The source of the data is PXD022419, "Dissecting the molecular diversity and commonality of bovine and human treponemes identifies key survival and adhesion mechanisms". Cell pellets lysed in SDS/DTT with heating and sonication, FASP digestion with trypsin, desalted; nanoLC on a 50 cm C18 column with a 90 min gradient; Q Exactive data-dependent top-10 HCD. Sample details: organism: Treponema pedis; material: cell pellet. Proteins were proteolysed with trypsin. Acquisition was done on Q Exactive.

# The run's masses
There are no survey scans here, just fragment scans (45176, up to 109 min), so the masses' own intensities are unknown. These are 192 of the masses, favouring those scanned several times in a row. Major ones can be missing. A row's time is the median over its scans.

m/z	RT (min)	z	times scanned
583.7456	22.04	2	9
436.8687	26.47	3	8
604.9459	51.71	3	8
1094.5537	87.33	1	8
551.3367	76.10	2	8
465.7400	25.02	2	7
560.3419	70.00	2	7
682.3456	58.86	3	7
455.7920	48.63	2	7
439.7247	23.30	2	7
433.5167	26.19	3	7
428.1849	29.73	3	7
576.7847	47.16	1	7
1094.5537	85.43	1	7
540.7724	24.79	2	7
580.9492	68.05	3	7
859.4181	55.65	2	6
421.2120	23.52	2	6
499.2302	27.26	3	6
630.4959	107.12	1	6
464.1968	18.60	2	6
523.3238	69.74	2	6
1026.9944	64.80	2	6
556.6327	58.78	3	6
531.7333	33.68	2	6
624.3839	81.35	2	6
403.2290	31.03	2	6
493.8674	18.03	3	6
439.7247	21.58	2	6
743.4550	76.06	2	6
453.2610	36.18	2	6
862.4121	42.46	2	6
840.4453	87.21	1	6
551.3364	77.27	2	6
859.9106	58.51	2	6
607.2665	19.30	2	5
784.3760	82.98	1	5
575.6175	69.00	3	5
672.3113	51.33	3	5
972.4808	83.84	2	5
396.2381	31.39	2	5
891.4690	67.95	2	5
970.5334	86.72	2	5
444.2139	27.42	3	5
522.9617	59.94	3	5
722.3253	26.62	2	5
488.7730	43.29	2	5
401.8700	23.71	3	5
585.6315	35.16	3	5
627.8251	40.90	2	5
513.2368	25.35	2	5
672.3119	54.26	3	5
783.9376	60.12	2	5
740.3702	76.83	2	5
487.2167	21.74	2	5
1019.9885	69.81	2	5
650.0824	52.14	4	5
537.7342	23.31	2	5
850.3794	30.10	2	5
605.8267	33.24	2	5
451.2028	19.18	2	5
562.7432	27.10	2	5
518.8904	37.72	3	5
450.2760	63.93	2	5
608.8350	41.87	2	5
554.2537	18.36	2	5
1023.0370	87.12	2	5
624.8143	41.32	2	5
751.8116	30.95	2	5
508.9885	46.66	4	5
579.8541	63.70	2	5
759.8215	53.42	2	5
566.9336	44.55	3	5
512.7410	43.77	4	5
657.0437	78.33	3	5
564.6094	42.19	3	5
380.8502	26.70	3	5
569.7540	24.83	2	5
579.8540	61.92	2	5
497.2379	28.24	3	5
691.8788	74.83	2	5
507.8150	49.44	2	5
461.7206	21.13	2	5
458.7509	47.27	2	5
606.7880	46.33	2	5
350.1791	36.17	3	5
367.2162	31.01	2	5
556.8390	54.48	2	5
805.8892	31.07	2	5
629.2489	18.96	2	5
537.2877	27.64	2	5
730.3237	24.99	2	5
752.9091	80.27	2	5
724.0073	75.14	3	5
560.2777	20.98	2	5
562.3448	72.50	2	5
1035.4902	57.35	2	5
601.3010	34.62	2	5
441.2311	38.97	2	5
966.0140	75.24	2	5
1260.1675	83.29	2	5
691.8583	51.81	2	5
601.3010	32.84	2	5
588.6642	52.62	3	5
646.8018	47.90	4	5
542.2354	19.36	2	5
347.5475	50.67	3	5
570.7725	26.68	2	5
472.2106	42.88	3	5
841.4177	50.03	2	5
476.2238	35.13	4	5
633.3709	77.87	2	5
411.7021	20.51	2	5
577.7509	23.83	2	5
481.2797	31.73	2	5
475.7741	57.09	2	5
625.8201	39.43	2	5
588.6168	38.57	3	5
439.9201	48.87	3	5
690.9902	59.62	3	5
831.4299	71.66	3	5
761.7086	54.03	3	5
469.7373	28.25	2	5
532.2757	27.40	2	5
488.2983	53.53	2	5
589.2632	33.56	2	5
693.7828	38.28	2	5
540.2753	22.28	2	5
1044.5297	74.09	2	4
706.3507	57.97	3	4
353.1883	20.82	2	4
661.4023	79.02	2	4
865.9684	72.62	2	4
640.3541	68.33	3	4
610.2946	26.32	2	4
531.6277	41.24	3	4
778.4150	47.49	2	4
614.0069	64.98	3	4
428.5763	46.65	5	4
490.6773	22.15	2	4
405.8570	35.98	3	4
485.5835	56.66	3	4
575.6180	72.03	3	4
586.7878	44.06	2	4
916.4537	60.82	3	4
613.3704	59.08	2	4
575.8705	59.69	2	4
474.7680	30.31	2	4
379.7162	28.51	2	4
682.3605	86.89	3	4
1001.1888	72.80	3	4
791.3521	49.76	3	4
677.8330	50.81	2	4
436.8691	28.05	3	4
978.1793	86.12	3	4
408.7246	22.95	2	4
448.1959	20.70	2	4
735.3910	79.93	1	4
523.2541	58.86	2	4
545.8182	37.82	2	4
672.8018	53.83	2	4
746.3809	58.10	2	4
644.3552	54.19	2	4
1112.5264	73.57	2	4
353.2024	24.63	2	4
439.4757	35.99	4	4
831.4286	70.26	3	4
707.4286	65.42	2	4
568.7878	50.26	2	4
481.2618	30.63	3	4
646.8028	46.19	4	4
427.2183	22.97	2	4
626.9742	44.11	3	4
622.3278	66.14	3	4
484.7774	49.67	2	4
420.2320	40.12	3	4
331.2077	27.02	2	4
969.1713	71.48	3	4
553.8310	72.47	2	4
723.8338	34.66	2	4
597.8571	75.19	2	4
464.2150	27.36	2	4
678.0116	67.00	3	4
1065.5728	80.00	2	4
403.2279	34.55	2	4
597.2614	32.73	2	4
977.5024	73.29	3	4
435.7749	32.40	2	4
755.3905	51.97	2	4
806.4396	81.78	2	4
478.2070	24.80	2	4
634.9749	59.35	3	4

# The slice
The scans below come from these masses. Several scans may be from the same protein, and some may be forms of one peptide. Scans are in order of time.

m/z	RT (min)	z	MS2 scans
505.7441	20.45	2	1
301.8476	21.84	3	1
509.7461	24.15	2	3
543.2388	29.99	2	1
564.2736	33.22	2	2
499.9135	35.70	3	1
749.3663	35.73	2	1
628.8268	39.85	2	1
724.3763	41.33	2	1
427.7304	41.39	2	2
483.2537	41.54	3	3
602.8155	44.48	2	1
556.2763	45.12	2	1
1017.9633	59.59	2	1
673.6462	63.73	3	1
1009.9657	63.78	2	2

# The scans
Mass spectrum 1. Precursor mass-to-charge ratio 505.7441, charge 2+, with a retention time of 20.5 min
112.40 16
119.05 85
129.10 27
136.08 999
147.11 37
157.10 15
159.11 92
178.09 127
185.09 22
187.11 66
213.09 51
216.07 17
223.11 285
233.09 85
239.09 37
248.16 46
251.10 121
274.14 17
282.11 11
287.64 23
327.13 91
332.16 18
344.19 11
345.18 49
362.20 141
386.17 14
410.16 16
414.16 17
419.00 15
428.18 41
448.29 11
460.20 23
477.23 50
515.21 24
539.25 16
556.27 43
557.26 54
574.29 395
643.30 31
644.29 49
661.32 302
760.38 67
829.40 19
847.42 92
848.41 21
Peak annotations:
y1 147.11
y2 248.16
y3 362.20
y4 477.23
y5 574.29
y5++ 287.64
y6 661.32
y7 760.38
y8 847.42
b2 251.10
y1-H2O 129.10
y3-H2O 344.19
y3-NH3 345.18
y4-NH3 460.20
y5-H2O 556.27
y5-NH3 557.26
y6-H2O 643.30
y6-NH3 644.29
y8-H2O 829.40
b2-H2O 233.09
b3-H2O 332.16
a2 223.11
internal SP-CO 157.10
internal SV-CO 159.11
internal SP 185.09
internal SV 187.11
internal PD 213.09
internal SVS 274.14
internal PDN 327.13
internal SPDN 414.16
internal PDNT 428.18
immonium Y 136.08
Rank 1: YSVSPDNTK (prob. 0.99)
Protein: Protease 2 (ptrB, S5ZKZ4, Treponema pedis)

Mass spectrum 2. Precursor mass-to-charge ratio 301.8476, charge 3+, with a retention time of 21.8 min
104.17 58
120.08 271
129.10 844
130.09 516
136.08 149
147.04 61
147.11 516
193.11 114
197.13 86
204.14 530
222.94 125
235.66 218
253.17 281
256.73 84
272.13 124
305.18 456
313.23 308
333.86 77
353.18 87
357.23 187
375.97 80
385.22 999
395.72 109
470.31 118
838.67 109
Peak annotations:
y1 147.11
y2 204.14
y3 305.18
y7++ 395.72
b3 385.22
b3++ 193.11
y1-H2O 129.10
y1-NH3 130.09
b2-NH3 253.17
a3 357.23
internal RD 272.13
Rank 1: IRDLTTGK (prob. 0.99)
Protein: Protease 2 (ptrB, S5ZKZ4, Treponema pedis)

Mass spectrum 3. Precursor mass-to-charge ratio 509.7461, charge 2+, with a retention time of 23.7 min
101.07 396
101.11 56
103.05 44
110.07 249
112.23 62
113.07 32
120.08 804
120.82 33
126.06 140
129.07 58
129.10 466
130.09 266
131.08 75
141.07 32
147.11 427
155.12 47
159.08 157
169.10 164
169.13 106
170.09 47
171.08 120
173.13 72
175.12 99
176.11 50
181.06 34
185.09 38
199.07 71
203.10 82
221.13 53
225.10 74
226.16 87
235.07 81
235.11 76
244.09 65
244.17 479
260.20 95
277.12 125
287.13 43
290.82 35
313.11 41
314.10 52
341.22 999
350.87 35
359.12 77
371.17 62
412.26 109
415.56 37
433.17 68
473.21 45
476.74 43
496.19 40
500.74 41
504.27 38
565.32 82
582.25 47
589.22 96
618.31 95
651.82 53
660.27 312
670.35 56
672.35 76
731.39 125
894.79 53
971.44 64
Peak annotations:
y1 147.11
y2 244.17
y3 341.22
y4 412.26
y1-H2O 129.10
y1-NH3 130.09
y2-H2O 226.16
y6-H2O 670.35
b2-NH3 199.07
b3-H2O 313.11
b3-NH3 314.10
b5-H2O 589.22
b6-H2O 660.27
a1 101.07
precursor-H2O++ 500.74
internal AP 169.10
internal FE 277.12
immonium K 101.11
immonium F 120.08
Rank 1: QSDFEAPPK (prob. 0.98)
Protein: Protease 2 (ptrB, S5ZKZ4, Treponema pedis)

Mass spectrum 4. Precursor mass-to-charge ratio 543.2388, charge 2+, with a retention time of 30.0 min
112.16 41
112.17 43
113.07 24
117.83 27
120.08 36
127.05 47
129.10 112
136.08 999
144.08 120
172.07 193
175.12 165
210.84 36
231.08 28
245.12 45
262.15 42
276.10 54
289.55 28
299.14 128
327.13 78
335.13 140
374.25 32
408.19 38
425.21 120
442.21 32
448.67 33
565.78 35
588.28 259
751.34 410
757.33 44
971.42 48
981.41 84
Peak annotations:
y1 175.12
y2 262.15
y3 425.21
y4 588.28
y5 751.34
y7 971.42
b2 172.07
b3 335.13
y2-NH3 245.12
y3-NH3 408.19
a2 144.08
internal YY-CO 299.14
internal YY 327.13
immonium Y 136.08
Rank 1: NGYYYYSR (prob. 0.99)
Protein: Protease 2 (ptrB, S5ZKZ4, Treponema pedis)

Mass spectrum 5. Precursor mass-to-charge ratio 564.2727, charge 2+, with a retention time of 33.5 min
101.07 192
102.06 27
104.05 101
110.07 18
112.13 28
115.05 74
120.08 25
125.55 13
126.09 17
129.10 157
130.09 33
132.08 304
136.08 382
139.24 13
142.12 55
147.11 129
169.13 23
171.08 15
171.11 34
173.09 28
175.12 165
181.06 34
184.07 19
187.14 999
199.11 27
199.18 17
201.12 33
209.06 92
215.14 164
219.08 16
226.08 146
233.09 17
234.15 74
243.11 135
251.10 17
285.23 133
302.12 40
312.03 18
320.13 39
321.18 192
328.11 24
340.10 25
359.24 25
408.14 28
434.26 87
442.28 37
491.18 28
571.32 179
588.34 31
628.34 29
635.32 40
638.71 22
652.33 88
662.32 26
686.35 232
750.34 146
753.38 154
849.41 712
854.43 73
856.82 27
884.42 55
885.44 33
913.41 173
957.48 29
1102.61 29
Peak annotations:
y1 147.11
y2 234.15
y3 321.18
y4 434.26
y6 652.33
y7 753.38
y8 884.42
b2 243.11
y1-H2O 129.10
y1-NH3 130.09
y6-NH3 635.32
b2-NH3 226.08
immonium Q 101.07
immonium M 104.05
Rank 1: NQMTSMLSSK with an M+1 precursor (prob. 0.90) / TLYDEM[+15.9949]IAR (prob. 0.05)
More than one sequence is compatible with the scan.
Protein: Protein GrpE (grpE, S5ZVZ4, Treponema pedis)

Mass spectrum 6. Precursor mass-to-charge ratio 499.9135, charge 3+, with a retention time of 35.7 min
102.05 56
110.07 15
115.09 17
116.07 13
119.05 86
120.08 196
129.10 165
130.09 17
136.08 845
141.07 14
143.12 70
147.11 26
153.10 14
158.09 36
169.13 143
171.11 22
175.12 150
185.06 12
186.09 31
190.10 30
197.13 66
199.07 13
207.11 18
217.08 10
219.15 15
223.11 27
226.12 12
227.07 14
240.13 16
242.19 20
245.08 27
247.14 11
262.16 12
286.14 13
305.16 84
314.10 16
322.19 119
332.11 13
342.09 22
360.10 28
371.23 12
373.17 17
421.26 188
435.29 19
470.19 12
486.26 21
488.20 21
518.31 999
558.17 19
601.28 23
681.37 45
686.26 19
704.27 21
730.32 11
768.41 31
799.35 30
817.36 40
Peak annotations:
y1 175.12
y2 322.19
y3 421.26
y4 518.31
y5 681.37
y6 768.41
b2 242.19
b3 371.23
b4 486.26
b5 601.28
b6 730.32
b7 817.36
y1-NH3 158.09
y2-NH3 305.16
b7-H2O 799.35
internal PV-CO 169.13
internal PV 197.13
internal ES-H2O 199.07
internal ES 217.08
internal VF-CO 219.15
internal ED-H2O 227.07
internal ED 245.08
internal VF 247.14
internal DES-H2O 314.10
internal DES 332.11
internal EDD-H2O 342.09
internal EDD 360.10
internal KED 373.17
internal KEDD 488.20
immonium E 102.05
immonium F 120.08
immonium Y 136.08
Rank 1: IKEDDESYPVFR (prob. 0.99)
Protein: Protease 2 (ptrB, S5ZKZ4, Treponema pedis)

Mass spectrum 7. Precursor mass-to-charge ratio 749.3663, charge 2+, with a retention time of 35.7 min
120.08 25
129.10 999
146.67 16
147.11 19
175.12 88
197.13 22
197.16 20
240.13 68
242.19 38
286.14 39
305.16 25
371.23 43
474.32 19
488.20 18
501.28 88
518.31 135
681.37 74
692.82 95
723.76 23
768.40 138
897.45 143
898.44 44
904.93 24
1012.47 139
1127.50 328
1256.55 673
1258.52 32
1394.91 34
Same neutral mass as scan 6, in a different charge state and at about the same time. Recurring here: that scan's b2, b3, y1, y4, y5 and y6.
Peak annotations:
y1 175.12
y4 518.31
y5 681.37
y6 768.40
y7 897.45
y8 1012.47
y9 1127.50
y10 1256.55
y11++ 692.82
b2 242.19
b3 371.23
y2-NH3 305.16
y4-NH3 501.28
internal PV 197.13
internal KEDD 488.20
immonium F 120.08
Rank 1: IKEDDESYPVFR (prob. 0.99)
Protein: Protease 2 (ptrB, S5ZKZ4, Treponema pedis)

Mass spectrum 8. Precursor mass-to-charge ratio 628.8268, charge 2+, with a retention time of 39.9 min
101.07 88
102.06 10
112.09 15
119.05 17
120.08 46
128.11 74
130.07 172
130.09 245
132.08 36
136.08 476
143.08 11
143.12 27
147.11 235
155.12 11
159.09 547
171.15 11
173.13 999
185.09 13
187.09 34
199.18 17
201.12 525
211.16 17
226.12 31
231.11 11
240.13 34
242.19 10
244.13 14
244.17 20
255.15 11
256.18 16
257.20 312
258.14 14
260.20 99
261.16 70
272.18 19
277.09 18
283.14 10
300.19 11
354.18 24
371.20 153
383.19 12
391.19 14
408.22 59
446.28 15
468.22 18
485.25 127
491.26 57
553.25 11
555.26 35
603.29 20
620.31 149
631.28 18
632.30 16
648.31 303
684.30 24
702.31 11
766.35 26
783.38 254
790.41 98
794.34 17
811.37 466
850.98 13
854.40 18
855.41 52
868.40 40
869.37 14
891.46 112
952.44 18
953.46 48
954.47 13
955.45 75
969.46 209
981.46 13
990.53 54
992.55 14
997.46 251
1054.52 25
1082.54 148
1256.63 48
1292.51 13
Peak annotations:
y1 147.11
y2 260.20
y3 446.28
b2 256.18
b3 371.20
b4 485.25
b5 648.31
b6 811.37
b7 997.46
y1-NH3 130.09
y2-H2O 242.19
y8-H2O 1082.54
b3-NH3 354.18
b4-NH3 468.22
b5-NH3 631.28
a6 783.38
a7 969.46
precursor-NH3++ 620.31
precursor 1256.63
immonium R-NH3 112.09
immonium Y 136.08
immonium W 159.09
Rank 1: RVDNYYWLK (prob. 0.99)
Protein: Protease 2 (ptrB, S5ZKZ4, Treponema pedis)
Further peaks fit a co-eluting peptide: TVVTGIEM[+15.9949]FNK/2 at m/z 627.83, with b2 201.12, y2 261.16, b3 300.19, y3 408.22, y4 555.26, y9 1054.52

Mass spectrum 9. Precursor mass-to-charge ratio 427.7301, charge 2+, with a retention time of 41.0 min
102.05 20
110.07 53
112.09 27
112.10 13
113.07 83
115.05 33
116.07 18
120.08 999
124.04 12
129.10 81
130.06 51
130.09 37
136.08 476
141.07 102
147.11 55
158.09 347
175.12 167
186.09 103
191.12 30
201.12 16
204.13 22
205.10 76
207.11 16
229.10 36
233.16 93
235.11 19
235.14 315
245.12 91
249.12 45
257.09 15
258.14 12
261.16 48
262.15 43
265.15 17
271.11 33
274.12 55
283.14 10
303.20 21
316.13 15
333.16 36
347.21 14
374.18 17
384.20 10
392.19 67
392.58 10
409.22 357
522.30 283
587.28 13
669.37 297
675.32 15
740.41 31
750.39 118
Peak annotations:
y1 175.12
y2 262.15
y3 409.22
y4 522.30
y5 669.37
y6 740.41
b2 186.09
b3 333.16
y2-NH3 245.12
y3-NH3 392.19
b3-NH3 316.13
a2 158.09
internal FS-CO 207.11
internal FI-CO 233.16
internal FS 235.11
internal FI 261.16
immonium R-NH3 112.09
immonium F 120.08
Rank 1: NAFIFSR (prob. 0.99)
Protein: Protease 2 (ptrB, S5ZKZ4, Treponema pedis)

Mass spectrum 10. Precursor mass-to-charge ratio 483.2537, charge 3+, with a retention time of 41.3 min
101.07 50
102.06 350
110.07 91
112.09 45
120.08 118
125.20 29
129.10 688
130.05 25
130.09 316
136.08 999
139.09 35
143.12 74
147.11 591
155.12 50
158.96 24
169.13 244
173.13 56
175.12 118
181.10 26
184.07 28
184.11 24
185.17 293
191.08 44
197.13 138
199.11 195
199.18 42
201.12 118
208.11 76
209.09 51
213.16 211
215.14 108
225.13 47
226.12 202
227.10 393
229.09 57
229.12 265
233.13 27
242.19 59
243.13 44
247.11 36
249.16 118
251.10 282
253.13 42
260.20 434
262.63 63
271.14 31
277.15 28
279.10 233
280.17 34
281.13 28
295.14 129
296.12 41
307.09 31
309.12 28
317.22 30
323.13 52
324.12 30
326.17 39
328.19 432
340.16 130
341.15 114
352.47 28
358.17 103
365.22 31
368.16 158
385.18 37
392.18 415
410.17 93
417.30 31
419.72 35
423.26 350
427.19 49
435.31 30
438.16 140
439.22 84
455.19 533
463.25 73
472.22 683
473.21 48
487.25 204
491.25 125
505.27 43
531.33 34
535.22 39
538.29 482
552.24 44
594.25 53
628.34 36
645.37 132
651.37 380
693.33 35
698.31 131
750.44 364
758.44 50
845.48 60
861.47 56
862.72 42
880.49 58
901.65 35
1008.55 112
Peak annotations:
y1 147.11
y2 260.20
y3 423.26
y4 538.29
y5 651.37
y6 750.44
b3 358.17
b4 472.22
b6 698.31
y1-H2O 129.10
y1-NH3 130.09
y2-H2O 242.19
y7-H2O 861.47
b2-H2O 226.12
b2-NH3 227.10
b3-H2O 340.16
b3-NH3 341.15
b4-NH3 455.19
b5-NH3 552.24
internal VI-CO 185.17
internal EV-CO 201.12
internal VI 213.16
internal NN 229.09
internal EV 229.12
internal YL-CO 249.16
internal DY-CO 251.10
internal YL 277.15
internal DY 279.10
internal PEV 326.17
internal VID 328.19
internal IDY 392.18
internal VIDY 491.25
immonium E 102.06
immonium Y 136.08
Rank 1: DKNNPEVIDYLK (prob. 0.99)
Protein: Protease 2 (ptrB, S5ZKZ4, Treponema pedis)

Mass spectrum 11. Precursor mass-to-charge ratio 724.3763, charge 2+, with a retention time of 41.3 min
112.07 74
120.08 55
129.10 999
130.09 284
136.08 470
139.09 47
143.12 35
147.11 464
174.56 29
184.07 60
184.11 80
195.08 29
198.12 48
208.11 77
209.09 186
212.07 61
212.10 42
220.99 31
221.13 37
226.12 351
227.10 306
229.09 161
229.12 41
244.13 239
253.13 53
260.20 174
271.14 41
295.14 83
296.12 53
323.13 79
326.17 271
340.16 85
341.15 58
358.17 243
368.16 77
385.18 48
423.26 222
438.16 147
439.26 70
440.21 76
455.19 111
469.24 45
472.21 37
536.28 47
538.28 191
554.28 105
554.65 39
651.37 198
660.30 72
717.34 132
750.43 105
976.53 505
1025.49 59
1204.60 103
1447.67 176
The same neutral mass as scan 10, at another charge and at about the same time. The peaks in common include that scan's b3, b4, y1, y2, y3, y4, y5 and y6.
Peak annotations:
y1 147.11
y2 260.20
y3 423.26
y4 538.28
y5 651.37
y6 750.43
y8 976.53
y10 1204.60
b2 244.13
b3 358.17
b4 472.21
b9 1025.49
y1-H2O 129.10
y1-NH3 130.09
b2-H2O 226.12
b2-NH3 227.10
b3-H2O 340.16
b3-NH3 341.15
b4-NH3 455.19
internal NP-CO 184.11
internal NP 212.10
internal NN 229.09
internal PEV 326.17
internal PEVI 439.26
internal NPEV 440.21
internal PEVID 554.28
internal PEVIDY 717.34
immonium Y 136.08
Rank 1: DKNNPEVIDYLK (prob. 0.99)
Protein: Protease 2 (ptrB, S5ZKZ4, Treponema pedis)

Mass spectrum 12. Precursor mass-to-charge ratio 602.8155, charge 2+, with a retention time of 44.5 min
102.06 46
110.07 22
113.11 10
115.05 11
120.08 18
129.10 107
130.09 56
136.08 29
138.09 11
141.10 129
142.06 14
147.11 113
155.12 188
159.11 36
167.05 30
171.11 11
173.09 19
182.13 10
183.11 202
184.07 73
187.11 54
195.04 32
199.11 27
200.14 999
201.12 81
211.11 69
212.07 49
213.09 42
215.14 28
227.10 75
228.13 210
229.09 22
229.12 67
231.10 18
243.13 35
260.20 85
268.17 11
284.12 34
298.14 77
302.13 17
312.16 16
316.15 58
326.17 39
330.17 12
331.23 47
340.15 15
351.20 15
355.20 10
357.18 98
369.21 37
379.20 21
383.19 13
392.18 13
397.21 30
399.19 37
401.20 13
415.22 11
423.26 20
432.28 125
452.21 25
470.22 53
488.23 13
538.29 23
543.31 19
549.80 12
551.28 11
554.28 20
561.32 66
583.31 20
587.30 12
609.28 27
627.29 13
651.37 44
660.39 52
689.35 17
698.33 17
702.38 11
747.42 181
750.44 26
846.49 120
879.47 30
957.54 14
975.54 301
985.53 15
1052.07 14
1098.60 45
Relative to scan 11, the neutral mass is about 243.12 Da lighter. Recurring here: that scan's y1, y2, y3, y4, y5 and y6. Moved by the same mass: scan 11's b4 to 229.09 (b2 here).
Peak annotations:
y1 147.11
y2 260.20
y3 423.26
y4 538.29
y5 651.37
y6 750.44
b2 229.09
y1-H2O 129.10
y1-NH3 130.09
b2-NH3 212.07
immonium E 102.06
immonium Y 136.08
Rank 1: NNPEVIDYLK (prob. 0.90)
Protein: Protease 2 (ptrB, S5ZKZ4, Treponema pedis)
Further peaks fit a co-eluting peptide: NIEVSVETALK/2 at m/z 601.84, with b2 228.13, y3 331.23, b3 357.18, y4 432.28, y5 561.32, y6 660.39, y7 747.42, y8 846.49, y9 975.54

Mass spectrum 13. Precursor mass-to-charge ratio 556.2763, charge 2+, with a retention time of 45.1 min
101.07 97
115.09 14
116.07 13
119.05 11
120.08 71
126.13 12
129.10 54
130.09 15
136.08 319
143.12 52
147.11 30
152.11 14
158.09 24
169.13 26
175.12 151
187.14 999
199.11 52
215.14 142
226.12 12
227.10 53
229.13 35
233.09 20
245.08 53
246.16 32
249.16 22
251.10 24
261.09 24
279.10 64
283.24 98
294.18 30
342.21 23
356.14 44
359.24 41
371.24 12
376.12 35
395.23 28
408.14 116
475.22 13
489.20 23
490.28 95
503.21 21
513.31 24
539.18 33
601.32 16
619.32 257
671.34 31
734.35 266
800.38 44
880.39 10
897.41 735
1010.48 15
Peak annotations:
y1 175.12
y2 246.16
y3 359.24
y4 490.28
y5 619.32
y6 734.35
y7 897.41
b2 215.14
y1-NH3 158.09
y2-NH3 229.13
y3-NH3 342.21
y5-H2O 601.32
y7-NH3 880.39
b4-H2O 475.22
a2 187.14
internal DE 245.08
internal YD-CO 251.10
internal EM 261.09
internal YD 279.10
internal DEM 376.12
internal YDE 408.14
internal DEMI 489.20
internal YDEM 539.18
immonium Y 136.08
Rank 1: TLYDEMIAR (prob. 0.99)
Protein: Protease 2 (ptrB, S5ZKZ4, Treponema pedis)

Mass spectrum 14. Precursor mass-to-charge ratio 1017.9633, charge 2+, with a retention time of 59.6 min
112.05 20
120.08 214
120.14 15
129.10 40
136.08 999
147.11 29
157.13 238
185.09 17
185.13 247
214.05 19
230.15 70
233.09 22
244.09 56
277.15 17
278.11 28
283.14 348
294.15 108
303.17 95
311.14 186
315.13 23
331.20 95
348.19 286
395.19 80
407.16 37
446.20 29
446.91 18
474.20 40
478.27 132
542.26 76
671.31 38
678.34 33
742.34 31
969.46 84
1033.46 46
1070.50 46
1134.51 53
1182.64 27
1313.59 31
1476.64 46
Peak annotations:
y1 147.11
y2 294.15
y3 395.19
y4 542.26
y5 671.31
y6 742.34
y9 1033.46
y10 1134.51
b2 185.13
b3 348.19
y1-H2O 129.10
y2-CH4SO 230.15
y3-CH4SO 331.20
y4-CH4SO 478.27
y6-CH4SO 678.34
y9-CH4SO 969.46
y12-CH4SO 1313.59
b13-NH3 1476.64
a2 157.13
internal NE 244.09
internal IY 277.15
internal YN 278.11
internal YF-CO 283.14
internal YF 311.14
internal YFY 474.20
immonium F 120.08
immonium Y 136.08
Rank 1: AIYFYNETGSFAEFTM[+15.9949]K (prob. 0.99)
Protein: Protease 2 (ptrB, S5ZKZ4, Treponema pedis)

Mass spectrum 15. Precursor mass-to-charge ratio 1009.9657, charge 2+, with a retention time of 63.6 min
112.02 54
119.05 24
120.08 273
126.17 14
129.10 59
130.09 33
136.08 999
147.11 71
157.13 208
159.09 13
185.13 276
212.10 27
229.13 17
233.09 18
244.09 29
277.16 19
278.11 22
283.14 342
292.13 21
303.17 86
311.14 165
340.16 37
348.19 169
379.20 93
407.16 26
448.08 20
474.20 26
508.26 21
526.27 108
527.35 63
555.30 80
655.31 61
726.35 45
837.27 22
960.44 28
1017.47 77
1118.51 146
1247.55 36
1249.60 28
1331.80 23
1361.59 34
Compared with scan 14, the neutral mass is about 16.00 Da lighter. The peaks in common include scan 14's b2, b3 and y1. Shifted by that mass: scan 14's y3 to 379.20, y4 to 526.27, y5 to 655.31, y6 to 726.35, y9 to 1017.47.
Peak annotations:
y1 147.11
y3 379.20
y4 526.27
y5 655.31
y6 726.35
y8 960.44
y9 1017.47
y10 1118.51
y11 1247.55
y12 1361.59
b2 185.13
b3 348.19
y1-H2O 129.10
y1-NH3 130.09
y4-H2O 508.26
a2 157.13
internal NE 244.09
internal IY 277.16
internal YN 278.11
internal YF-CO 283.14
internal GSF 292.13
internal YF 311.14
internal YNE 407.16
internal YFY 474.20
immonium F 120.08
immonium Y 136.08
Rank 1: AIYFYNETGSFAEFTMK (prob. 0.99)
Protein: Protease 2 (ptrB, S5ZKZ4, Treponema pedis)

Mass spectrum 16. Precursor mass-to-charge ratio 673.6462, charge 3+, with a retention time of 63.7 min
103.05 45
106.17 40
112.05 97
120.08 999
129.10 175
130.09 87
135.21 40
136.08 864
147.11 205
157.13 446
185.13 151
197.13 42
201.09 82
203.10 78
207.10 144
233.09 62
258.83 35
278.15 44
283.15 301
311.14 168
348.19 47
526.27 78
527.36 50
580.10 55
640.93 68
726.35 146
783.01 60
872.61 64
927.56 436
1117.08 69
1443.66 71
Same neutral mass as scan 15, at another charge and at about the same time. The peaks in common include scan 15's b2, b3, y1, y4 and y6.
Peak annotations:
y1 147.11
y2 278.15
y4 526.27
y6 726.35
b2 185.13
b3 348.19
y1-H2O 129.10
y1-NH3 130.09
a2 157.13
internal AE 201.09
internal TM 233.09
internal YF-CO 283.15
internal YF 311.14
immonium F 120.08
immonium Y 136.08
Rank 1: AIYFYNETGSFAEFTMK (prob. 0.90)
Protein: Protease 2 (ptrB, S5ZKZ4, Treponema pedis)

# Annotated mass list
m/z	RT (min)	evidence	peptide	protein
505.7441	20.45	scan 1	YSVSPDNTK	ptrB
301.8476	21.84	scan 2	IRDLTTGK	ptrB
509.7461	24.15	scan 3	QSDFEAPPK	ptrB
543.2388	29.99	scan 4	NGYYYYSR	ptrB
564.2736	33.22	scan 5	NQMTSMLSSK with an M+1 precursor	grpE
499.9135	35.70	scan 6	IKEDDESYPVFR	ptrB
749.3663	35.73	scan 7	IKEDDESYPVFR	ptrB
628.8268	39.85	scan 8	RVDNYYWLK	ptrB
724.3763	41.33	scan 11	DKNNPEVIDYLK	ptrB
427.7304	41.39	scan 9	NAFIFSR	ptrB
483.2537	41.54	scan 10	DKNNPEVIDYLK	ptrB
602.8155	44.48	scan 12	NNPEVIDYLK	ptrB
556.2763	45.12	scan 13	TLYDEMIAR	ptrB
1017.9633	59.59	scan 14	AIYFYNETGSFAEFTM[+15.9949]K	ptrB
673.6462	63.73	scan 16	AIYFYNETGSFAEFTMK	ptrB
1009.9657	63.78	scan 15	AIYFYNETGSFAEFTMK	ptrB

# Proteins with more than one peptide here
- Scans 1, 2, 3, 4, 6, 7, 8, 9, 10, 11, 12, 13, 14, 15 and 16: 11 peptides of Protease 2 (ptrB, S5ZKZ4, Treponema pedis). These scans cover residues 37-45, 60-80, 99-127 and 162-202 of its 715 residues.